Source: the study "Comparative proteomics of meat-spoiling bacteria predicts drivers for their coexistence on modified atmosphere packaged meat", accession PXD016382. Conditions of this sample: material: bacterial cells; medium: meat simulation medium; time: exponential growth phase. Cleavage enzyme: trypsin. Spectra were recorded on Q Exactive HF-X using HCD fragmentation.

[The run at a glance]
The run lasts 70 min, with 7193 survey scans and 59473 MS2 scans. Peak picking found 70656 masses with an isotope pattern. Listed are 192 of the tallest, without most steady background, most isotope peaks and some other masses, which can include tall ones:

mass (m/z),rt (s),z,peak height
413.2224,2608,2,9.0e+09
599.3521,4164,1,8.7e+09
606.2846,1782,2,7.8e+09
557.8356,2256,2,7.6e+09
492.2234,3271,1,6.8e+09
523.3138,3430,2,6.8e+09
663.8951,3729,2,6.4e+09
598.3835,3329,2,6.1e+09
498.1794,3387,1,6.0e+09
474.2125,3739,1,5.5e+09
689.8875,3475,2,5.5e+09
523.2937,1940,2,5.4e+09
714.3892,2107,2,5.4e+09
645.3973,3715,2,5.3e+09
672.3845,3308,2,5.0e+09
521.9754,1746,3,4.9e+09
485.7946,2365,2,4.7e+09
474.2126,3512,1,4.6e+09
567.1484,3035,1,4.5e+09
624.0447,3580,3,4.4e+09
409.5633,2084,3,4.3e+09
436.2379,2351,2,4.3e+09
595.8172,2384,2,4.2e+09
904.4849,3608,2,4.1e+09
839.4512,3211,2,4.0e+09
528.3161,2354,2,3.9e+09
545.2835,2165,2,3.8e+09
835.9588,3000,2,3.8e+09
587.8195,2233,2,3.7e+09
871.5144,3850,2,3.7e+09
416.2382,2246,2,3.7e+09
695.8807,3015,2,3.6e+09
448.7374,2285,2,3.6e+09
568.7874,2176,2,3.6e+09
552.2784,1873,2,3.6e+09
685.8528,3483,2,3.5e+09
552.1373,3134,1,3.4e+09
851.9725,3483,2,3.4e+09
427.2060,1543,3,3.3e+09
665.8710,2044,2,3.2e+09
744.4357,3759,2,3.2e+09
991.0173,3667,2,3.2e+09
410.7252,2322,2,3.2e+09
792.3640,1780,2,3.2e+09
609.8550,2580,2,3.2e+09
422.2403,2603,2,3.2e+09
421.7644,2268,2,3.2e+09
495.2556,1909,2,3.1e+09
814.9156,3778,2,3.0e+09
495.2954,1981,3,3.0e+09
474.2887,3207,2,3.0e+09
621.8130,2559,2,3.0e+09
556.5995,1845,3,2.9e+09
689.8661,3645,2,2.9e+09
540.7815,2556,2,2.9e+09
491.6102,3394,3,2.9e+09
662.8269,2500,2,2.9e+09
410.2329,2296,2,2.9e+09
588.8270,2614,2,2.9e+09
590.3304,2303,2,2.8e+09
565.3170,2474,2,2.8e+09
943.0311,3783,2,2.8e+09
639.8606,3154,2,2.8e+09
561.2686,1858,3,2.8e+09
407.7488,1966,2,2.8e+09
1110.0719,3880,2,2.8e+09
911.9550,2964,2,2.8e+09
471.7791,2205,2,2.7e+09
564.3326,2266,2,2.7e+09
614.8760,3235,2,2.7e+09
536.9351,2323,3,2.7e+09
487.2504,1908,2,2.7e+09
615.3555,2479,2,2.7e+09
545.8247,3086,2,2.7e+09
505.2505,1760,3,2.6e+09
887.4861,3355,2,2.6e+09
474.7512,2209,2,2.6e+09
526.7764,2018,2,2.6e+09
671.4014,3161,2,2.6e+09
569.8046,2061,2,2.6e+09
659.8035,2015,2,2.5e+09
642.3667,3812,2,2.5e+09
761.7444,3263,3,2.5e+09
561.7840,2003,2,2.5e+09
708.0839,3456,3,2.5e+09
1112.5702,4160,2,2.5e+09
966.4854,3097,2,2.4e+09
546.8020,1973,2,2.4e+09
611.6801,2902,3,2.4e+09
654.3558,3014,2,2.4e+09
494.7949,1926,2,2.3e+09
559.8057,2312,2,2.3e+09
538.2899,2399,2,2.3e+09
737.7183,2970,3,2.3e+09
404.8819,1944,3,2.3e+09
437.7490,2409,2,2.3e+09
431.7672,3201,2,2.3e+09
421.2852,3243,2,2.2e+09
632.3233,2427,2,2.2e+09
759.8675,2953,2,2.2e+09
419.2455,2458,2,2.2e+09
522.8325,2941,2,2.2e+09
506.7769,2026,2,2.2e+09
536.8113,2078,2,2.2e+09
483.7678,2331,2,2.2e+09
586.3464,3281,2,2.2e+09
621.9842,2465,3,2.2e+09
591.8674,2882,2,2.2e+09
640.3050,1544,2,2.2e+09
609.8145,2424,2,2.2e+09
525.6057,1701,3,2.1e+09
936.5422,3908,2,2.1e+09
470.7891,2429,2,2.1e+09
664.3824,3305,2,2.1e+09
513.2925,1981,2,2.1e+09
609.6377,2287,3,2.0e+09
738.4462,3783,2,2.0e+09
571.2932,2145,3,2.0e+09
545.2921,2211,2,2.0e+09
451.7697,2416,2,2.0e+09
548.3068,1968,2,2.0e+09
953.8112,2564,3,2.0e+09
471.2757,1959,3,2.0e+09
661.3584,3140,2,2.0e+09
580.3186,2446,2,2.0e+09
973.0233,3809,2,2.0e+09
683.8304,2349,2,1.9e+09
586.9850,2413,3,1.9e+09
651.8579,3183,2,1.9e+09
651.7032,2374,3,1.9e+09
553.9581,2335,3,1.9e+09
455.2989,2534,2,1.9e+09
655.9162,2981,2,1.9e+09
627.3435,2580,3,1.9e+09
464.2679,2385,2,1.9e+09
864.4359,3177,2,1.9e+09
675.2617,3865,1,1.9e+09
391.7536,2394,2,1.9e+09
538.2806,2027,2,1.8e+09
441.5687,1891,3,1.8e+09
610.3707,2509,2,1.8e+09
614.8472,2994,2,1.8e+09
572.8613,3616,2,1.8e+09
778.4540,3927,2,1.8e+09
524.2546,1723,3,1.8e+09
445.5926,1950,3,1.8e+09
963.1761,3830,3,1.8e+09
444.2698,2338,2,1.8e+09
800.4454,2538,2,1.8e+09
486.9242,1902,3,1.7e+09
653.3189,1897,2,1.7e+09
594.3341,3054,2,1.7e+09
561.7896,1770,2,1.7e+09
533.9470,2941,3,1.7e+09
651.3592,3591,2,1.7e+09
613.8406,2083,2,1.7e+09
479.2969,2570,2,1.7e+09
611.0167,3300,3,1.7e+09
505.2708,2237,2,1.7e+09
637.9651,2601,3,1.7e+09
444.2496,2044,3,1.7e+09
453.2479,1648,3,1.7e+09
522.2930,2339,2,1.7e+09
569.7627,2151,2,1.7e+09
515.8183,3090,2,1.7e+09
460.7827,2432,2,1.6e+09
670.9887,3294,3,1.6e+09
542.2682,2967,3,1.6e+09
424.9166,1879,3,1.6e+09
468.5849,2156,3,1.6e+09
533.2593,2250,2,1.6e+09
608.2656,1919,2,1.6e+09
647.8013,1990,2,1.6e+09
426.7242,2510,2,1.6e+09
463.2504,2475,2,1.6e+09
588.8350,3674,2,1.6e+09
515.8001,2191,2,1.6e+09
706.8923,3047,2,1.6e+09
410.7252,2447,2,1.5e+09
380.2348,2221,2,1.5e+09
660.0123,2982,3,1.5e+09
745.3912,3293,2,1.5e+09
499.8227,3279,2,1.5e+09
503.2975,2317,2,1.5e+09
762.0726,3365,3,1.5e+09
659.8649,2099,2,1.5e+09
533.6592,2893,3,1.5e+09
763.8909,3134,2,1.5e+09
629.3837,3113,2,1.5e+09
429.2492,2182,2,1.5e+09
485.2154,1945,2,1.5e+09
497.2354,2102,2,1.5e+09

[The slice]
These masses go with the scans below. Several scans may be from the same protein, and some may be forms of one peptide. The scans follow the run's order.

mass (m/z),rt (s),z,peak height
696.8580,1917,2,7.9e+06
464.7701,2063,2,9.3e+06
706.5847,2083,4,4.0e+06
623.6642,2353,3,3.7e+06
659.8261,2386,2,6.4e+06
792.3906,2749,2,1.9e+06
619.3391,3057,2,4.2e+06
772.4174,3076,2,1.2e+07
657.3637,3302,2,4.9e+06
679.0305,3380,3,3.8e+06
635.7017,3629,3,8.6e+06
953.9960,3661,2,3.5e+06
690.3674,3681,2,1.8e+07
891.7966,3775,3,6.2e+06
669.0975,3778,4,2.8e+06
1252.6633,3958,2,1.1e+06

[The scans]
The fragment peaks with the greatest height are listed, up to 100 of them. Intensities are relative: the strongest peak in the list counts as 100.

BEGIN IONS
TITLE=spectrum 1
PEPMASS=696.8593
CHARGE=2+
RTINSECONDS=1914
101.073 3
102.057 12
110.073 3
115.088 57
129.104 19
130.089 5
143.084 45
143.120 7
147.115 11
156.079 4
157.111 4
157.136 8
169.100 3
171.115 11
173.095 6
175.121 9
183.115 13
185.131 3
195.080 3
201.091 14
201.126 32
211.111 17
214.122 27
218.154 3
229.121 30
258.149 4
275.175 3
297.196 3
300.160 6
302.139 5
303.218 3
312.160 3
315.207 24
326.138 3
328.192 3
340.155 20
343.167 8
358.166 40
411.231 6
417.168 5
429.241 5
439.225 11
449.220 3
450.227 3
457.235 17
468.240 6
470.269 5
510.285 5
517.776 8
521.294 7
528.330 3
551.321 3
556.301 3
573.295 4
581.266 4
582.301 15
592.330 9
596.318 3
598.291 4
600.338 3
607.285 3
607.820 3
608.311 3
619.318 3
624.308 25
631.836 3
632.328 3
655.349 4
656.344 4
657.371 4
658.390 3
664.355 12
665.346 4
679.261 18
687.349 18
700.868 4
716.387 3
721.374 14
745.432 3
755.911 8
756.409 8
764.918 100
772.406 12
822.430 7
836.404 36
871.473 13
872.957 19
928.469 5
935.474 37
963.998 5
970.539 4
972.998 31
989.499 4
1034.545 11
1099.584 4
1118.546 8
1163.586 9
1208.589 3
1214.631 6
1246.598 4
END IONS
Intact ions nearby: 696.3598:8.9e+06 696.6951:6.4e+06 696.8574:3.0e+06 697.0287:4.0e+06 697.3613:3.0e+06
ID: EVEVVDEAAM(ox)KR at M+1
Est. probability: 0.90
Matched peaks: 102.06 is a1+, 157.11 is y1-H2O+, 175.12 is y1+, 201.13 is a2+, 211.11 is b2-H2O+, 229.12 is b2+, 303.22 is y2+, 328.19 is int. VEV, 340.16 is b3-H2O+, 358.17 is b3+, 429.24 is a4+, 439.23 is b4-H2O+, 457.24 is b4+, 468.24 is y8++, 517.78 is y9++, 521.29 is y4+, 528.33 is y5-CH4SO+, 556.30 is b5+, 573.30 is y10-H2O++, 582.30 is y10++, 592.33 is y5+, 631.84 is y11++, 664.36 is precursor-CH4SO++, 687.35 is precursor-H2O++, 721.37 is y6+, 772.41 is y7-CH4SO+, 836.40 is y7+, 871.47 is y8-CH4SO+, 935.47 is y8+, 970.54 is y9-CH4SO+, 1034.55 is y9+, 1099.58 is y10-CH4SO+, 1163.59 is y10+

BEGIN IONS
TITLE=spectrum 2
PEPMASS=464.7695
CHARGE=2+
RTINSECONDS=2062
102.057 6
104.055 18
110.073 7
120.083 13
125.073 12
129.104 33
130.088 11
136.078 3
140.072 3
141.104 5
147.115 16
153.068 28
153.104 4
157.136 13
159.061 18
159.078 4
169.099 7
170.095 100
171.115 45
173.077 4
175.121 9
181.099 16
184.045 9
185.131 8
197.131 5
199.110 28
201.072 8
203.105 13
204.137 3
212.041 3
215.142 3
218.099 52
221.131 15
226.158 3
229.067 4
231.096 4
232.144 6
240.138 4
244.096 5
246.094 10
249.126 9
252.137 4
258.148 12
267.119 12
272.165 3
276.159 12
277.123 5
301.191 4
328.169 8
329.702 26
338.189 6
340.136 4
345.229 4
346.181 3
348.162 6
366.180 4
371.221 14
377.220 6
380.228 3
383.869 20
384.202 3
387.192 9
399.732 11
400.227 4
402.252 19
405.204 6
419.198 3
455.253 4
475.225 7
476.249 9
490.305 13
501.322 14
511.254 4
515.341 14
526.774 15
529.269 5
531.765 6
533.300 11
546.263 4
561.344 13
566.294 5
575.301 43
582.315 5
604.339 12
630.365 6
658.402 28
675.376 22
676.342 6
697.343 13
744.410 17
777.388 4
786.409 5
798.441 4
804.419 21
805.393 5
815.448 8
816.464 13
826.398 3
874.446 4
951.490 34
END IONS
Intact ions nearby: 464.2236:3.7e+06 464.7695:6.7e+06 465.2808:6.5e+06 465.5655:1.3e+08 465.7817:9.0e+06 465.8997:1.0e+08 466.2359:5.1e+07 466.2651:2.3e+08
ID: LANEVGLGR
Est. probability: 0.90
Matched peaks: 102.06 is immonium E, 157.14 is a2+, 175.12 is y1+, 185.13 is b2+, 232.14 is y2+, 345.23 is y3+, 402.25 is y4+, 501.32 is y5+, 630.37 is y6+, 744.41 is y7+, 815.45 is y8+
Likely co-fragmented peptide: NMPTFEAAKEEK, charge 3, m/z 465.57; its peaks: 147.12 is y1+, 246.09 is b2+, 276.16 is y2+, 405.20 is y3+, 533.30 is y4+, 604.34 is y5+, 675.38 is y6+, 804.42 is y7+, 951.49 is y8+

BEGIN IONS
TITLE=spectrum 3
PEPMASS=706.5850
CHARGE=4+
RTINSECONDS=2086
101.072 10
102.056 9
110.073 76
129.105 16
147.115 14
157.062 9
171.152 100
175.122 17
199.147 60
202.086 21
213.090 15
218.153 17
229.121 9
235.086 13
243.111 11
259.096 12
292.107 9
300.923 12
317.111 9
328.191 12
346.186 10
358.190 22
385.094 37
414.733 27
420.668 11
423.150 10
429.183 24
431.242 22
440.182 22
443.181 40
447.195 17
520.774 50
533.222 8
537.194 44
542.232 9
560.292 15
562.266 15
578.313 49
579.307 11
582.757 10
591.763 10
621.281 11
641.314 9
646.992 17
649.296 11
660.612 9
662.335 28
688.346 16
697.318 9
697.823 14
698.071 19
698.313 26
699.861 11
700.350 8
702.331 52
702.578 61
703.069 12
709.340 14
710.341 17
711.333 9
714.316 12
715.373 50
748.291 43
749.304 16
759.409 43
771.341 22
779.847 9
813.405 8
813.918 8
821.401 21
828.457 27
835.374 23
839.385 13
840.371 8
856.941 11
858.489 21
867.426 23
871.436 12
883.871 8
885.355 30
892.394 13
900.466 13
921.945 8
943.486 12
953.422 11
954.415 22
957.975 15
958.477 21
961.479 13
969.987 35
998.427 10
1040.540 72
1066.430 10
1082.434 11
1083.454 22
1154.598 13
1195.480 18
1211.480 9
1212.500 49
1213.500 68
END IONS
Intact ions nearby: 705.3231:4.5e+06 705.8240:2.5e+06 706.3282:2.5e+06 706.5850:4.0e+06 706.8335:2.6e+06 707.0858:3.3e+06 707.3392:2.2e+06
ID: HN(-nh3)GMNPNHPTVSGTNQNPDIHFQQR
Est. probability: 0.60
Could also be: HNGMN(-nh3)PNHPTVSGTNQNPDIHFQQR 0.15
Matched peaks for the leading candidate: 101.07 is immonium Q, 110.07 is immonium H, 175.12 is y1+, 213.09 is int. PD, 229.12 is int. DI, 235.09 is b2+, 243.11 is int. NQ, 292.11 is b3+, 358.19 is y5++, 414.73 is y6++, 423.15 is b4+, 431.24 is y3+, 443.18 is b8++, 520.77 is y8++, 533.22 is b10-H2O++, 537.19 is b5+, 542.23 is b10++, 578.31 is y4+, 582.76 is b11-H2O++, 591.76 is b11++, 646.99 is y17+++, 702.33 is precursor-NH3++++, 702.58 is precursor-NH3++++ M+1, 714.32 is b14++, 715.37 is y5+, 748.29 is b7+, 771.34 is b15++, 821.40 is y14++, 828.46 is y6+, 835.37 is b16++, 885.36 is b8+, 892.39 is b17++, 943.49 is y7+, 961.48 is y17-NH3++, 969.99 is y17++, 998.43 is b19++, 1040.54 is y8+, 1066.43 is b10-NH3+, 1083.45 is b10+

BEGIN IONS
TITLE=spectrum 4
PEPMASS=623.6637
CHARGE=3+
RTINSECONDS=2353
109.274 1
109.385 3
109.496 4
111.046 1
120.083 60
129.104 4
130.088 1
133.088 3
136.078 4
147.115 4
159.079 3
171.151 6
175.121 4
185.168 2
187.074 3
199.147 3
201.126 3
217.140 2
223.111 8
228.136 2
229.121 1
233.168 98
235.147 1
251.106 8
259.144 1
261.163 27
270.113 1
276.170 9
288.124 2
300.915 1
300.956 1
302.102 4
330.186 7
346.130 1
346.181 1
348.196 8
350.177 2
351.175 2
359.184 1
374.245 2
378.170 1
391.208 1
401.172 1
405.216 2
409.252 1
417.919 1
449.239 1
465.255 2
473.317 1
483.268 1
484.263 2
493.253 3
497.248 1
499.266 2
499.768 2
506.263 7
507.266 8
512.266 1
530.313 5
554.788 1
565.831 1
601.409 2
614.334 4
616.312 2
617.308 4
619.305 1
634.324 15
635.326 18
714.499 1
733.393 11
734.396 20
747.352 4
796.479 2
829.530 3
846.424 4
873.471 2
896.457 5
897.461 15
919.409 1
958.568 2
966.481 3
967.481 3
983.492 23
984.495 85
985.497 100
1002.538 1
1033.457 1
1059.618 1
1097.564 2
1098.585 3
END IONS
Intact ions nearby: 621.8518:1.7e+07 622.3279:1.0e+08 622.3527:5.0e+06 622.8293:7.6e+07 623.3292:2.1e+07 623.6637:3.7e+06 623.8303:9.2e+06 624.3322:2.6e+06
ID: none found

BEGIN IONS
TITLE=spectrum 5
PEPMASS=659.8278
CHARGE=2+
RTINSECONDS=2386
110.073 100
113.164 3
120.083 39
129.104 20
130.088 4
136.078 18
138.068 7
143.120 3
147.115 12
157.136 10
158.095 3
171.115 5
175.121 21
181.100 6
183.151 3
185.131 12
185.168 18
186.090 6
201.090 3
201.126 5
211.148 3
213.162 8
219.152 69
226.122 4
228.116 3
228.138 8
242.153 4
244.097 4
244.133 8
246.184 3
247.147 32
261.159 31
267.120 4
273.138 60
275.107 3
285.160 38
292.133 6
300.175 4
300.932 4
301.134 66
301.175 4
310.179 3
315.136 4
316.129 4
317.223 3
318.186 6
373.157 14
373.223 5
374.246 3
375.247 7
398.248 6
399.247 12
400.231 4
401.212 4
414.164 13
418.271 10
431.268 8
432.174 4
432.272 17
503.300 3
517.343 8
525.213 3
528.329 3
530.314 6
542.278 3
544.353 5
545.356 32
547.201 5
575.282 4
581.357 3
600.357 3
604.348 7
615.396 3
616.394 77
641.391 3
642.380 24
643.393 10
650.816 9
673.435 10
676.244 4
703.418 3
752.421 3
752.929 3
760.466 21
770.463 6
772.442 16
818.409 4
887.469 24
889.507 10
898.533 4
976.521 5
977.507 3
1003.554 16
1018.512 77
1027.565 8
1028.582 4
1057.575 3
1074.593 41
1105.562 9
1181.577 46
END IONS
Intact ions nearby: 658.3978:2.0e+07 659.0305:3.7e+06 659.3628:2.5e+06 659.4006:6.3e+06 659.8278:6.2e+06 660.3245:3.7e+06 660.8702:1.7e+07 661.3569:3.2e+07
ID: HYMDEINQLR
Est. probability: 0.90
Matched peaks: 110.07 is immonium H, 136.08 is immonium Y, 158.10 is y1-NH3+, 175.12 is y1+, 273.14 is a2+, 301.13 is b2+, 414.16 is b3-H2O+, 432.17 is b3+, 530.31 is y4+, 547.20 is b4+, 643.39 is y5+, 650.82 is precursor-H2O++, 676.24 is b5+, 772.44 is y6+, 887.47 is y7+, 1018.51 is y8+, 1181.58 is y9+
Likely co-fragmented peptide: YQEQGINLPTR, charge 2, m/z 659.85; its peaks: 292.13 is b2+, 373.22 is y3+, 600.36 is y5+, 770.46 is y7+, 1027.57 is y9+

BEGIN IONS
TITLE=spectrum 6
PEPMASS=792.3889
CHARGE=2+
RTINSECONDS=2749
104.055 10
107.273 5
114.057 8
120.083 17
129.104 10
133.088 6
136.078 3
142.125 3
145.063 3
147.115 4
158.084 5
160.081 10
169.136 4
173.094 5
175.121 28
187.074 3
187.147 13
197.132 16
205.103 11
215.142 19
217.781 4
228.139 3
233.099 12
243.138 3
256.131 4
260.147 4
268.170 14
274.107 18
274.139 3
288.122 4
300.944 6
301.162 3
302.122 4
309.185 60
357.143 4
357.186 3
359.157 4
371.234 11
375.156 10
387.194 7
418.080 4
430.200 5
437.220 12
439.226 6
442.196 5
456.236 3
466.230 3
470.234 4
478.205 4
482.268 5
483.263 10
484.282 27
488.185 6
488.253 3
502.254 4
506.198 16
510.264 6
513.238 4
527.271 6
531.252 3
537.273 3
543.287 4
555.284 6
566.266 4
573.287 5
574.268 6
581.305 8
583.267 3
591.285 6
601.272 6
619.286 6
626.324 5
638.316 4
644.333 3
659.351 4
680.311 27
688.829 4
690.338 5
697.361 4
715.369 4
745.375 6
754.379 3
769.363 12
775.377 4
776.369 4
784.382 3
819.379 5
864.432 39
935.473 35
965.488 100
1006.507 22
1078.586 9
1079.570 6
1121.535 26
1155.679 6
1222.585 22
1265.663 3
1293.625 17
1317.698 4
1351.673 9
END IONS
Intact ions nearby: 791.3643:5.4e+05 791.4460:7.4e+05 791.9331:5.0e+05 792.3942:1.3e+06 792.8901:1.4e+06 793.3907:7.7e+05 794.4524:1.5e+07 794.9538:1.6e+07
ID: MTSGEIPVGMAAYEK
Est. probability: 0.99
Matched peaks: 104.06 is immonium M, 129.10 is y1-H2O+, 136.08 is immonium Y, 147.12 is y1+, 205.10 is a2+, 233.10 is b2+, 274.11 is int. SGE, 302.12 is b3-H2O+, 375.16 is int. TSGE, 387.19 is int. SGEI, 439.23 is y3+, 456.24 is int. PVGMA, 478.21 is a5+, 488.19 is b5-H2O+, 506.20 is b5+, 510.26 is y4+, 527.27 is int. PVGMAA, 581.31 is y5+, 601.27 is b6-H2O+, 619.29 is b6+, 769.36 is y7+, 965.49 is y9+, 1078.59 is y10+, 1351.67 is y13+

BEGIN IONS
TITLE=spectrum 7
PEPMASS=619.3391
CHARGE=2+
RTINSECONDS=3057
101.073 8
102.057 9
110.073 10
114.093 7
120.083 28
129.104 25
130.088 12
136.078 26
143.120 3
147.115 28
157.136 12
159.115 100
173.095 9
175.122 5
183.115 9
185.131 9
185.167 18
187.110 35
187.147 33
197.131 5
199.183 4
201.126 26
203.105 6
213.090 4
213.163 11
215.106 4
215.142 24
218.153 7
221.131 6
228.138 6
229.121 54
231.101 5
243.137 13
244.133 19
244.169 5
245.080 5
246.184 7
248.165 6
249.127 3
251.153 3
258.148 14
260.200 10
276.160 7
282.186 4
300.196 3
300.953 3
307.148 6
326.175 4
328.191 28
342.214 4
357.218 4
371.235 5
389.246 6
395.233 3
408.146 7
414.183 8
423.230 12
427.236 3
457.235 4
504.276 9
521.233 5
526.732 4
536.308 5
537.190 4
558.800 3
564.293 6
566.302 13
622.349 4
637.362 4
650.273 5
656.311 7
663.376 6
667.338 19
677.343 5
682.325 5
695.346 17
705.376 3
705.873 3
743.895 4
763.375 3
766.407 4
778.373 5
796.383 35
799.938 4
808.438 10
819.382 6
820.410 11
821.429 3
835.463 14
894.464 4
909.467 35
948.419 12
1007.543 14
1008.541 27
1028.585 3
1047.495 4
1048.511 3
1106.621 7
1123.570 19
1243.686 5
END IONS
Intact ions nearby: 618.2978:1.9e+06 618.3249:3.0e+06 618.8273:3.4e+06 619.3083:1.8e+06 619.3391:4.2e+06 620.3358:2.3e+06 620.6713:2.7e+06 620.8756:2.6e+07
ID: IDVLEYDELK at M+1
Est. probability: 0.90
Matched peaks: 102.06 is immonium E, 129.10 is y1-H2O+, 130.09 is y1-NH3+, 136.08 is immonium Y, 147.12 is y1+, 201.13 is a2+, 229.12 is b2+, 260.20 is y2+, 300.20 is a3+, 328.19 is b3+, 371.24 is y3-H2O+, 389.25 is y3+, 408.15 is int. EYD, 457.24 is int. DVLE, 504.28 is y4+, 521.23 is int. LEYD, 537.19 is int. EYDE, 667.34 is y5+, 778.37 is y6-H2O+, 796.38 is y6+, 909.47 is y7+, 1008.54 is y8+, 1123.57 is y9+

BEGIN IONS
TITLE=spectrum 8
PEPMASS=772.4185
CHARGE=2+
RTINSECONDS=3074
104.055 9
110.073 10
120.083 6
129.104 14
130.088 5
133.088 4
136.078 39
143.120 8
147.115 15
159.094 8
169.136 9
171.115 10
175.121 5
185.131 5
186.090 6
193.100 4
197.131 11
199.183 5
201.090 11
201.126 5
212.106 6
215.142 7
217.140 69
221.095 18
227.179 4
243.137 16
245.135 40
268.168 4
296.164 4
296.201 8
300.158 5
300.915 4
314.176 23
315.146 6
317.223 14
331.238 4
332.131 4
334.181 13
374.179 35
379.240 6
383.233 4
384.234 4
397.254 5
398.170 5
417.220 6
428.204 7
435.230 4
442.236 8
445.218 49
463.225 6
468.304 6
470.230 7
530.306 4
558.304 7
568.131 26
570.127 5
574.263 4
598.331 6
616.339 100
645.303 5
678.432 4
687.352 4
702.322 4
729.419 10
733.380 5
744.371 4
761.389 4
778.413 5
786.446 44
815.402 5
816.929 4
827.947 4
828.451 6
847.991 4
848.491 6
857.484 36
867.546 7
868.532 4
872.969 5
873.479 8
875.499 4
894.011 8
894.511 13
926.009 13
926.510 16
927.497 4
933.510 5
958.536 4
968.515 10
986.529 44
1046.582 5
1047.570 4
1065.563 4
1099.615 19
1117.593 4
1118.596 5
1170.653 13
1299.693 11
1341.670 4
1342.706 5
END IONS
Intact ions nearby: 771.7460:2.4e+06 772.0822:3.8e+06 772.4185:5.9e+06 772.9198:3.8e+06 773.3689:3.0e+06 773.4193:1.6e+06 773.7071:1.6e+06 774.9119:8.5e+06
ID: MIEAIEAGIPSDGLK
Est. probability: 0.99
Matched peaks: 104.06 is immonium M, 129.10 is y1-H2O+, 130.09 is y1-NH3+, 143.12 is int. GI-CO, 147.12 is y1+, 171.12 is int. GI, 185.13 is int. AI, 201.09 is int. EA, 215.14 is int. IE-CO, 217.14 is a2+, 243.14 is int. IE, 245.14 is b2+, 268.17 is int. GIP, 296.16 is int. IEA-H2O, 314.18 is int. IEA, 317.22 is y3+, 374.18 is b3+, 417.22 is a4+, 445.22 is b4+, 470.23 is int. PSDGL, 530.31 is a5+, 558.30 is b5+, 598.33 is y6-H2O+, 616.34 is y6+, 687.35 is b6+, 729.42 is y7+, 786.45 is y8+, 815.40 is b8+, 857.48 is y9+, 968.52 is y10-H2O+, 986.53 is y10+, 1099.62 is y11+, 1170.65 is y12+, 1299.69 is y13+

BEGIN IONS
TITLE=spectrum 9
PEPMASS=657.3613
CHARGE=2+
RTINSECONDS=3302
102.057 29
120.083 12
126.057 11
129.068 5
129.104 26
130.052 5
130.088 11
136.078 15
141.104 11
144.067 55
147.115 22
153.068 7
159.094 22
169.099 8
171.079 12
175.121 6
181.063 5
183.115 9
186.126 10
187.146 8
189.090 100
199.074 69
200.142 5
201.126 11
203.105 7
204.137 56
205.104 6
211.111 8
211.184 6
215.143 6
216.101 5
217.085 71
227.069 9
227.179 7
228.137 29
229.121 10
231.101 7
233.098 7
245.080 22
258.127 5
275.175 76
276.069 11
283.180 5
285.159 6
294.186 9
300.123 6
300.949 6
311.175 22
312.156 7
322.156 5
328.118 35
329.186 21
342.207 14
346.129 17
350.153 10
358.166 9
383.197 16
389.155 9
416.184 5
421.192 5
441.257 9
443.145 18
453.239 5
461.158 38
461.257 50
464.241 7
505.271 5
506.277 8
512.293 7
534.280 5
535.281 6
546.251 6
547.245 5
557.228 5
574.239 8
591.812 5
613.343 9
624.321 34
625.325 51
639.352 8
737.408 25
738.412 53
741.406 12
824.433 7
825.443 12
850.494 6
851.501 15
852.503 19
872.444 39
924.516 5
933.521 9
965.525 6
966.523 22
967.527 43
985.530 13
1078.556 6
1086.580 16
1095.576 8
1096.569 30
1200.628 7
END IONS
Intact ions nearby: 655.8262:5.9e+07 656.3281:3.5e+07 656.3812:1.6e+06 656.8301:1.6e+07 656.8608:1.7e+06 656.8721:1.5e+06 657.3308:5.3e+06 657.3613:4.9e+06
ID: INTIMQTAFFK
Est. probability: 0.99
Matched peaks: 120.08 is immonium F, 129.10 is y1-H2O+, 130.09 is y1-NH3+, 147.12 is y1+, 200.14 is a2+, 211.11 is b2-NH3+, 228.14 is b2+, 294.19 is y2+, 311.18 is b3-H2O+, 329.19 is b3+, 441.26 is y3+, 512.29 is y4+, 535.28 is y9-NH3++, 591.81 is y10-H2O++, 613.34 is y5+, 741.41 is y6+, 872.44 is y7+, 967.53 is y8-H2O+, 985.53 is y8+, 1086.58 is y9+, 1200.63 is y10+
Likely co-fragmented peptide: DTEDILYWAGK, charge 2, m/z 655.83; its peaks: 204.14 is y2+, 217.09 is b2+, 275.18 is y3+, 346.13 is b3+, 461.16 is b4+, 461.26 is y4+, 624.32 is y5+, 737.41 is y6+, 850.49 is y7+, 965.53 is y8+

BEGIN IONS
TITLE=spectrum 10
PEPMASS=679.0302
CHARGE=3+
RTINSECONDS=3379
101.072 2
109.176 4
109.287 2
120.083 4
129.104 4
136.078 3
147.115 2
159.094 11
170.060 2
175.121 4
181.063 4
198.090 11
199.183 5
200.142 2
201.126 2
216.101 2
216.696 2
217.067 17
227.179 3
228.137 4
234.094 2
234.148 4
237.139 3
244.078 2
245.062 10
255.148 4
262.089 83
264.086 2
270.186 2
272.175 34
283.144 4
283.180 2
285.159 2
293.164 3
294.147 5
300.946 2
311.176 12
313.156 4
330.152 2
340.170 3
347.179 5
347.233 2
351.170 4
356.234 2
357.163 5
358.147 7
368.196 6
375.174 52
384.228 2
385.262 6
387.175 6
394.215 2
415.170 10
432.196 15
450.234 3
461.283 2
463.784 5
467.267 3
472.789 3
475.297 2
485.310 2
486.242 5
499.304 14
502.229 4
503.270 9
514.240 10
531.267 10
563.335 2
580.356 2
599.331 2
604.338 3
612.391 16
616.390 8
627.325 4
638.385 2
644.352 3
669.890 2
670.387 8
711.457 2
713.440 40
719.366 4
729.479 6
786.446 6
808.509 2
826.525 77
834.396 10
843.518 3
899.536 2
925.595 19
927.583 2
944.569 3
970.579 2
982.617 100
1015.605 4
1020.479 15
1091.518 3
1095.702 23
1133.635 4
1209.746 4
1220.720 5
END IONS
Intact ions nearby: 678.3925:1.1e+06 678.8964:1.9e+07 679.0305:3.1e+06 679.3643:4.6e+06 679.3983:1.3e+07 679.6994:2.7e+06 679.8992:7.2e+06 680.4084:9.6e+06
ID: KGGIFLLNTAWDDEQLSK
Est. probability: 0.90
Matched peaks: 101.07 is immonium Q, 120.08 is immonium F, 129.10 is y1-H2O+, 147.12 is y1+, 159.09 is immonium W, 234.15 is y2+, 347.23 is y3+, 356.23 is b4+, 463.78 is b9-H2O++, 472.79 is b9++, 475.30 is y4+, 499.30 is b10-H2O++, 502.23 is y8-NH3++, 604.34 is y5+, 616.39 is b6+, 719.37 is y6+, 729.48 is b7+, 834.40 is y7+, 843.52 is b8+, 944.57 is b9+, 1015.61 is b10+, 1020.48 is y8+, 1091.52 is y9+
Likely co-fragmented peptide: M(ox)NLGVLTLNIPR, charge 2, m/z 678.90; its peaks: 175.12 is y1+, 262.09 is b2+, 272.18 is y2+, 375.17 is b3+, 385.26 is y3+, 432.20 is b4+, 531.27 is b5+, 612.39 is y5+, 644.35 is b6+, 713.44 is y6+, 826.53 is y7+, 925.60 is y8+, 982.62 is y9+, 1095.70 is y10+, 1209.75 is y11+

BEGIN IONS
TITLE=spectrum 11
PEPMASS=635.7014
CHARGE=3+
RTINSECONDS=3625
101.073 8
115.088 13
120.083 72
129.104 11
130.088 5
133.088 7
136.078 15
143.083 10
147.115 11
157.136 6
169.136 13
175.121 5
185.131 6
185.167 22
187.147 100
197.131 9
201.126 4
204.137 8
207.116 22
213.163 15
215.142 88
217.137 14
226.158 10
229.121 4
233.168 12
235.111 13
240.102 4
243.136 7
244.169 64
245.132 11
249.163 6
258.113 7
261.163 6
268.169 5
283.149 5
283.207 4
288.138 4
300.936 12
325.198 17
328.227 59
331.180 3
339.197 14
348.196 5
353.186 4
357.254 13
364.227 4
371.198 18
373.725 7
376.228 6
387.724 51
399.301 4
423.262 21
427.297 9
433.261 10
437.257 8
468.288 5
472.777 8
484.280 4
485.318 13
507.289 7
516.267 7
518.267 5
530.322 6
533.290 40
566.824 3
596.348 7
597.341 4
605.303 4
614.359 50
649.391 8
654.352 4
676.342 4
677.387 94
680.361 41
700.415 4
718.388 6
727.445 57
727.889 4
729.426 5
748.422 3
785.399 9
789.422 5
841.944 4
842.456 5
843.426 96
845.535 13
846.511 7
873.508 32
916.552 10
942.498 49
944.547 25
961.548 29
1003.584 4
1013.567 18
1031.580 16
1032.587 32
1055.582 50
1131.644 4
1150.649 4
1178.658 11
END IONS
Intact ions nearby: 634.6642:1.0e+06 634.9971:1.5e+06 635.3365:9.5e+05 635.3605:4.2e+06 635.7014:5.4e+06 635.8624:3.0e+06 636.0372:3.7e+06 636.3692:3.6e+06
ID: LYRPFPVASFIEQLPK
Est. probability: 0.99
Matched peaks: 101.07 is immonium Q, 120.08 is immonium F, 129.10 is y1-H2O+, 130.09 is y1-NH3+, 136.08 is immonium Y, 147.12 is y1+, 217.14 is b3++, 226.16 is y2-H2O+, 244.17 is y2+, 249.16 is a2+, 268.17 is int. PVA, 339.20 is b5++, 348.20 is int. SFI, 353.19 is int. IEQ-H2O, 357.25 is y3+, 364.23 is y6++, 371.20 is int. IEQ, 387.72 is b6++, 433.26 is b3+, 437.26 is b7++, 468.29 is y4-NH3+, 472.78 is b8++, 484.28 is int. IEQL, 485.32 is y4+, 507.29 is b9-H2O++, 518.27 is int. FIEQ, 596.35 is y5-H2O+, 614.36 is y5+, 649.39 is a5+, 677.39 is b5+, 727.45 is y6+, 873.51 is b7+, 916.55 is a8+, 944.55 is b8+, 961.55 is y8+, 1003.58 is a9+, 1013.57 is b9-H2O+, 1031.58 is b9+, 1032.59 is y9+, 1150.65 is a10+, 1178.66 is b10+

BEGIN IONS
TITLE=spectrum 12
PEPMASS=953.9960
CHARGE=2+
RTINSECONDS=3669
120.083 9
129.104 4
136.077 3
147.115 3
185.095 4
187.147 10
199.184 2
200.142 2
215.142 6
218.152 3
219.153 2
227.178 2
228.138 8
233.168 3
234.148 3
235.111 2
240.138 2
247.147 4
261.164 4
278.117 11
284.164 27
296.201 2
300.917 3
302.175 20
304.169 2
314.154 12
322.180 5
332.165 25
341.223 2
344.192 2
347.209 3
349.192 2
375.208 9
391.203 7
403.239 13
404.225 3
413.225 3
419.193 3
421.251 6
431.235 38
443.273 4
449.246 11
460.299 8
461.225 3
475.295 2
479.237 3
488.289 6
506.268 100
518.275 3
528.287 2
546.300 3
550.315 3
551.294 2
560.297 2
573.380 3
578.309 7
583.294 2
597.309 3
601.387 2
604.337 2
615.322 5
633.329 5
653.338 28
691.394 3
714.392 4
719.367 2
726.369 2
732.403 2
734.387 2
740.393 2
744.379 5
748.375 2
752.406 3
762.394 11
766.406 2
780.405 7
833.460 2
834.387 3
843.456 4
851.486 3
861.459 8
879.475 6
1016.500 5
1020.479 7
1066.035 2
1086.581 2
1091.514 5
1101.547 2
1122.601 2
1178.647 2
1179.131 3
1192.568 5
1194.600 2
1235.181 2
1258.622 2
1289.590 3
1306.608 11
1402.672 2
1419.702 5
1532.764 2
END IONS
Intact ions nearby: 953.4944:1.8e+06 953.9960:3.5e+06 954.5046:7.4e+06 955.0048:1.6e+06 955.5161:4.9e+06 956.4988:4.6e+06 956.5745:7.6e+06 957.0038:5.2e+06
Against scan 10, this peptide measures about 128.09 Da lighter. Shared peaks include that scan's y1+, y2+, y4+, y5+, y6+, y7+, y8+ and y9+. Moved by the same mass: that scan's b4+ to 228.14 (b3+ here), b6+ to 488.29 (b5+ here).
ID: GGIFLLNTAWDDEQLSK
Est. probability: 0.90
Matched peaks: 120.08 is immonium F, 129.10 is y1-H2O+, 147.12 is y1+, 200.14 is a3+, 228.14 is b3+, 234.15 is y2+, 347.21 is a4+, 375.21 is b4+, 460.30 is a5+, 475.30 is y4+, 488.29 is b5+, 604.34 is y5+, 719.37 is y6+, 834.39 is y7+, 1020.48 is y8+, 1091.51 is y9+, 1192.57 is y10+, 1289.59 is y11-NH3+, 1306.61 is y11+, 1402.67 is y12-NH3+, 1419.70 is y12+, 1532.76 is y13+

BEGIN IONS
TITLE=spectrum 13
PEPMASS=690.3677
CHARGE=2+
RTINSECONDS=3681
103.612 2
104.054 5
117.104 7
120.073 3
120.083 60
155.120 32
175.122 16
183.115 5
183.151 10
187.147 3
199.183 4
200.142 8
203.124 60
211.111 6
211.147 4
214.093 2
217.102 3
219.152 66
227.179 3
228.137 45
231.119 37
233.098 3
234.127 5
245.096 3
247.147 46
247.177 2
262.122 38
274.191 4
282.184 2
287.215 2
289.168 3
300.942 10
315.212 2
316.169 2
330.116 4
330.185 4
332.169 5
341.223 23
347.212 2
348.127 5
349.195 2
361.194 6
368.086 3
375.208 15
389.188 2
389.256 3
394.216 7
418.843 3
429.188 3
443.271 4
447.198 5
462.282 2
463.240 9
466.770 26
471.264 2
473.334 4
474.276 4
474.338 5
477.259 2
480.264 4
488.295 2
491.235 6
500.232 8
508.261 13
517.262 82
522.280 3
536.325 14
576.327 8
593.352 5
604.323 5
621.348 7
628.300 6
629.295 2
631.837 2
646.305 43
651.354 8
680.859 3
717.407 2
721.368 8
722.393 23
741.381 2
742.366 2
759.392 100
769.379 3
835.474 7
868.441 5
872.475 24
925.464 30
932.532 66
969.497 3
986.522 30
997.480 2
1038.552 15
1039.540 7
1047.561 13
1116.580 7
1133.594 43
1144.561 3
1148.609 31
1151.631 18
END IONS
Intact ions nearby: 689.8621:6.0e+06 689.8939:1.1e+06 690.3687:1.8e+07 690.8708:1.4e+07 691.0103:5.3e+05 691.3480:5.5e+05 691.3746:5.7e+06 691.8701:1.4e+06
ID: FVFNILEPMNR
Est. probability: 0.99
Matched peaks: 104.05 is immonium M, 120.08 is immonium F, 175.12 is y1+, 199.18 is int. IL-CO, 200.14 is int. NI-CO, 219.15 is a2+, 227.18 is int. IL, 228.14 is int. NI, 234.13 is int. FN-CO, 247.15 is b2+, 262.12 is int. FN, 289.17 is y2+, 341.22 is int. NIL, 361.19 is int. VFN, 375.21 is int. FNI, 394.22 is b3+, 474.28 is int. VFNI, 480.26 is a4+, 488.30 is int. FNIL, 491.24 is b4-NH3+, 500.23 is y4-NH3+, 508.26 is b4+, 517.26 is y4+, 593.35 is a5+, 604.32 is b5-NH3+, 621.35 is b5+, 628.30 is y5-H2O+, 646.31 is y5+, 717.41 is b6-NH3+, 741.38 is y6-H2O+, 742.37 is y6-NH3+, 759.39 is y6+, 872.48 is y7+, 969.50 is y8-NH3+, 986.52 is y8+, 1133.59 is y9+
Likely co-fragmented peptide: VMTDPIADFLTR, charge 2, m/z 689.87; its peaks: 231.12 is b2+, 332.17 is b3+, 389.26 is y3+, 447.20 is b4+, 536.33 is y4+, 651.35 is y5+, 722.39 is y6+, 835.47 is y7+, 932.53 is y8+, 1047.56 is y9+, 1148.61 is y10+

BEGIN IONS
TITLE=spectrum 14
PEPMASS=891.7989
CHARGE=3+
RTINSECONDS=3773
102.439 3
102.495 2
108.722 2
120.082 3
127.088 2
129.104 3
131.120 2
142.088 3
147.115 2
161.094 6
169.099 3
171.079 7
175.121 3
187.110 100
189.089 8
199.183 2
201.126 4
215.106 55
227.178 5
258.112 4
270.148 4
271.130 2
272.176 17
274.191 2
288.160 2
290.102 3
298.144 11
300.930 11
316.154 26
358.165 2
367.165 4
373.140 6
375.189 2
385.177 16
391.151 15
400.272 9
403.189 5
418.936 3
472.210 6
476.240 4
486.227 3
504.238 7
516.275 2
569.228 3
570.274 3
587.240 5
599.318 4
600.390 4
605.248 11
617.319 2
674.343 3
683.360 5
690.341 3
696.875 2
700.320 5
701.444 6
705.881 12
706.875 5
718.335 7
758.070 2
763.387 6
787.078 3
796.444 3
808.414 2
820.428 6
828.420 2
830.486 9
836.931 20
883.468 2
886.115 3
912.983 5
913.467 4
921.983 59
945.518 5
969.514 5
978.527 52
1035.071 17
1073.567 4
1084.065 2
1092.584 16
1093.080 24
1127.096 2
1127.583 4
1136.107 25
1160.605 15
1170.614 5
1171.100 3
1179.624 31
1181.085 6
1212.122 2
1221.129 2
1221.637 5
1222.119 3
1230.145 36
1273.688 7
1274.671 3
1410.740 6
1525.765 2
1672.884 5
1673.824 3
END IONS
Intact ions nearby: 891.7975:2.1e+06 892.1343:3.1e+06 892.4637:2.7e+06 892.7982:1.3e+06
ID: DVTSSDILGIFDHLSQDETSLKPR
Est. probability: 0.99
Matched peaks: 120.08 is immonium F, 161.09 is int. TS-CO, 171.08 is int. TS-H2O, 175.12 is y1+, 187.11 is a2+, 189.09 is int. TS, 199.18 is int. IL-CO, 201.13 is int. VT, 215.11 is b2+, 227.18 is int. IL, 272.18 is y2+, 288.16 is a3+, 290.10 is int. SSD, 298.14 is b3-H2O+, 316.15 is b3+, 373.14 is int. QDE, 385.18 is b4-H2O+, 391.15 is int. TSSD, 400.27 is y3+, 403.19 is b4+, 472.21 is b5-H2O+, 587.24 is b6-H2O+, 600.39 is y5+, 605.25 is b6+, 690.34 is a7+, 696.88 is y12-H2O++, 700.32 is b7-H2O+, 701.44 is y6+, 705.88 is y12++, 718.34 is b7+, 763.39 is y13++, 820.43 is y22+++, 828.42 is y14-NH3++, 830.49 is y7+, 836.93 is y14++, 886.12 is precursor-NH3+++, 912.98 is y16-H2O++, 913.47 is y16-NH3++, 921.98 is y16++, 945.52 is y8+, 969.51 is y17-H2O++, 978.53 is y17++, 1035.07 is y18++, 1073.57 is y9+, 1084.07 is y19-NH3++, 1092.58 is y19++, 1093.08 is y19++ M+1, 1127.10 is y20-H2O++, 1127.58 is y20-NH3++, 1136.11 is y20++, 1160.61 is y10+, 1170.61 is y21-H2O++, 1171.10 is y21-NH3++, 1179.62 is y21++, 1221.13 is y22-H2O++, 1221.64 is y22-NH3++, 1230.15 is y22++, 1273.69 is y11+, 1410.74 is y12+

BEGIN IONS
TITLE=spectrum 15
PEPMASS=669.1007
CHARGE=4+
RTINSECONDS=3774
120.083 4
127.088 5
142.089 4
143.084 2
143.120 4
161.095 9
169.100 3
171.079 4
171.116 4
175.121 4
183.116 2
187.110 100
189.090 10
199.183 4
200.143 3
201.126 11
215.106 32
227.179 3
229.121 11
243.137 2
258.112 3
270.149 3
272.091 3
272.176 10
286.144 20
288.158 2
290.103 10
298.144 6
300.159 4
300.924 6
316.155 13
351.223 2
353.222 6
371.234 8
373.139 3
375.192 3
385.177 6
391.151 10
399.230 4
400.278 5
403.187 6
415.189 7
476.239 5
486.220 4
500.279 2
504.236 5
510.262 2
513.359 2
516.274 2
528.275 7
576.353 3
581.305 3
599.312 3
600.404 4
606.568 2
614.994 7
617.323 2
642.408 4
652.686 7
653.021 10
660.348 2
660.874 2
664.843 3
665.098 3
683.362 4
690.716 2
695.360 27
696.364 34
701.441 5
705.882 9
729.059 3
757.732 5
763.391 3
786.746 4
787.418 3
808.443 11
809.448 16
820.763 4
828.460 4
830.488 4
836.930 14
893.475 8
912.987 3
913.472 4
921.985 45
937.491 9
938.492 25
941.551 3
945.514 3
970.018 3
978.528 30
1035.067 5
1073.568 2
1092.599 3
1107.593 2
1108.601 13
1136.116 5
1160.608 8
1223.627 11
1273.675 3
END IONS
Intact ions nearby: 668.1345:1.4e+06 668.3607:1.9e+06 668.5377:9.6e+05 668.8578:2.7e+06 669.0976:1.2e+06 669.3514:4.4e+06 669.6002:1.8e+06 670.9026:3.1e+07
Same neutral mass as scan 14, in a different charge state and at about the same time. The peaks in common include that scan's y9+, y10+, y12++, y13++, y14++, y16++, y17++ and y18++.
ID: DVTSSDILGIFDHLSQDETSLKPR
Est. probability: 0.99
Matched peaks: 120.08 is immonium F, 143.12 is int. LG-CO, 161.10 is int. TS-CO, 171.08 is int. TS-H2O, 171.12 is int. LG, 175.12 is y1+, 183.12 is int. VT-H2O, 187.11 is a2+, 189.09 is int. TS, 199.18 is int. IL-CO, 201.13 is int. VT, 215.11 is b2+, 227.18 is int. IL, 272.09 is int. SSD-H2O, 272.18 is y2+, 288.16 is a3+, 290.10 is int. SSD, 298.14 is b3-H2O+, 316.16 is b3+, 351.22 is y6++, 373.14 is int. QDE, 375.19 is a4+, 385.18 is b4-H2O+, 391.15 is int. TSSD, 403.19 is b4+, 513.36 is y4+, 614.99 is y16+++, 652.69 is y17+++, 653.02 is y17+++ M+1, 664.84 is precursor-NH3++++, 665.10 is precursor-NH3++++ M+1, 701.44 is y6+, 705.88 is y12++, 757.73 is y20+++, 763.39 is y13++, 786.75 is y21+++, 830.49 is y7+, 836.93 is y14++, 893.48 is y15++, 912.99 is y16-H2O++, 913.47 is y16-NH3++, 921.99 is y16++, 945.51 is y8+, 970.02 is y17-NH3++, 978.53 is y17++, 1035.07 is y18++, 1073.57 is y9+, 1160.61 is y10+
Likely co-fragmented peptide: IDGLELPFFER, charge 2, m/z 668.36; its peaks: 229.12 is b2+, 286.14 is b3+, 399.23 is b4+, 528.28 is b5+, 695.36 is y5+, 808.44 is y6+, 937.49 is y7+, 1107.59 is y9+

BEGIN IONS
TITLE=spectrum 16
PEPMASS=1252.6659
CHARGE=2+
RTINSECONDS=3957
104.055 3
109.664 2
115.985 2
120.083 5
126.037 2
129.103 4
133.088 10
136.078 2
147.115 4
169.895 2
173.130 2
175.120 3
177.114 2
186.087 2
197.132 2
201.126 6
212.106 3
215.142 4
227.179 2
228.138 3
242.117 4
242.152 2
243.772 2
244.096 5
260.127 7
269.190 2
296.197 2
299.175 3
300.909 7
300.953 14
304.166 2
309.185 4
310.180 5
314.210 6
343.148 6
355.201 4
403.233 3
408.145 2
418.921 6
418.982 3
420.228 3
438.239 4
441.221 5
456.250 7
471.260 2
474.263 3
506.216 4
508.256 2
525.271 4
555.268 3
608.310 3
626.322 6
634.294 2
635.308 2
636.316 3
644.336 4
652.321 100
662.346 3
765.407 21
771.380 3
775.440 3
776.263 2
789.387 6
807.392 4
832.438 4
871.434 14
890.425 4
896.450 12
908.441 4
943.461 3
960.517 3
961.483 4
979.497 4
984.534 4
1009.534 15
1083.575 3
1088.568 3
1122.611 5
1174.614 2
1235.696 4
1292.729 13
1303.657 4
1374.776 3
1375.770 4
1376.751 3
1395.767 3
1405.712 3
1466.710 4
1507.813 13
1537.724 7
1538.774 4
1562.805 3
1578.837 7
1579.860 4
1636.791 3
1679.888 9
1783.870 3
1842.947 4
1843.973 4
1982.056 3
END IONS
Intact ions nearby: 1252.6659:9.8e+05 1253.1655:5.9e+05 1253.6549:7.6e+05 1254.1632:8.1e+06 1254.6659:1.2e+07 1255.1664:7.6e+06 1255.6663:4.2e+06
ID: TGTLTSTYTASQGLLLMIPNMYK
Est. probability: 0.99
Matched peaks: 104.06 is immonium M, 129.10 is y1-H2O+, 136.08 is immonium Y, 147.12 is y1+, 197.13 is int. TL-H2O, 212.11 is int. PN, 215.14 is int. TL, 227.18 is int. LL, 242.12 is b3-H2O+, 260.13 is b3+, 299.18 is int. QGL, 310.18 is y2+, 343.15 is int. PNM, 355.20 is b4-H2O+, 441.22 is y3+, 456.25 is b5-H2O+, 474.26 is b5+, 506.22 is int. PNMY, 555.27 is y4+, 644.34 is b7-H2O+, 652.32 is y5+, 662.35 is b7+, 765.41 is y6+, 807.39 is b8-H2O+, 896.45 is y7+, 908.44 is b9-H2O+, 979.50 is b10-H2O+, 1009.53 is y8+, 1122.61 is y9+, 1235.70 is y10+, 1292.73 is y11+, 1507.81 is y13+, 1578.84 is y14+, 1679.89 is y15+, 1842.95 is y16+

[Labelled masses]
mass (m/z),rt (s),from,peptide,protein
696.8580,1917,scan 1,EVEVVDEAAM(ox)KR at M+1,pyrR
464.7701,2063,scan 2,LANEVGLGR,nifJ
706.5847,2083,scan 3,HN(-nh3)GMNPNHPTVSGTNQNPDIHFQQR (uncertain),"nifJ, if the peptide is right"
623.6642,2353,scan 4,unknown,-
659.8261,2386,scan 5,HYMDEINQLR,nifJ
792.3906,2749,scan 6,MTSGEIPVGMAAYEK,nifJ
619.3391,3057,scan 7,IDVLEYDELK at M+1,nifJ
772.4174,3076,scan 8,MIEAIEAGIPSDGLK,nifJ
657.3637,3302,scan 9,INTIMQTAFFK,nifJ
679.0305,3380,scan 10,KGGIFLLNTAWDDEQLSK,nifJ
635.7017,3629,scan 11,LYRPFPVASFIEQLPK,nifJ
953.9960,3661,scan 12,GGIFLLNTAWDDEQLSK,nifJ
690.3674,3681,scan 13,FVFNILEPMNR,nifJ
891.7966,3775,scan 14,DVTSSDILGIFDHLSQDETSLKPR,nifJ
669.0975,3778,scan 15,DVTSSDILGIFDHLSQDETSLKPR,nifJ
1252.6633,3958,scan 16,TGTLTSTYTASQGLLLMIPNMYK,nifJ

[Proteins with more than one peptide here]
- Scans 2, 5, 6, 7, 8, 9, 10, 11, 12, 13, 14, 15 and 16: 12 peptides of Pyruvate:ferredoxin (Flavodoxin) oxidoreductase (nifJ, A0AAW8R9F2). These scans cover residues 76-98, 182-191, 244-253, 303-318, 367-390, 506-523, 548-556, 558-568, 639-649, 665-679 and 896-910 of its 1186 residues. Scan 3 may belong here too.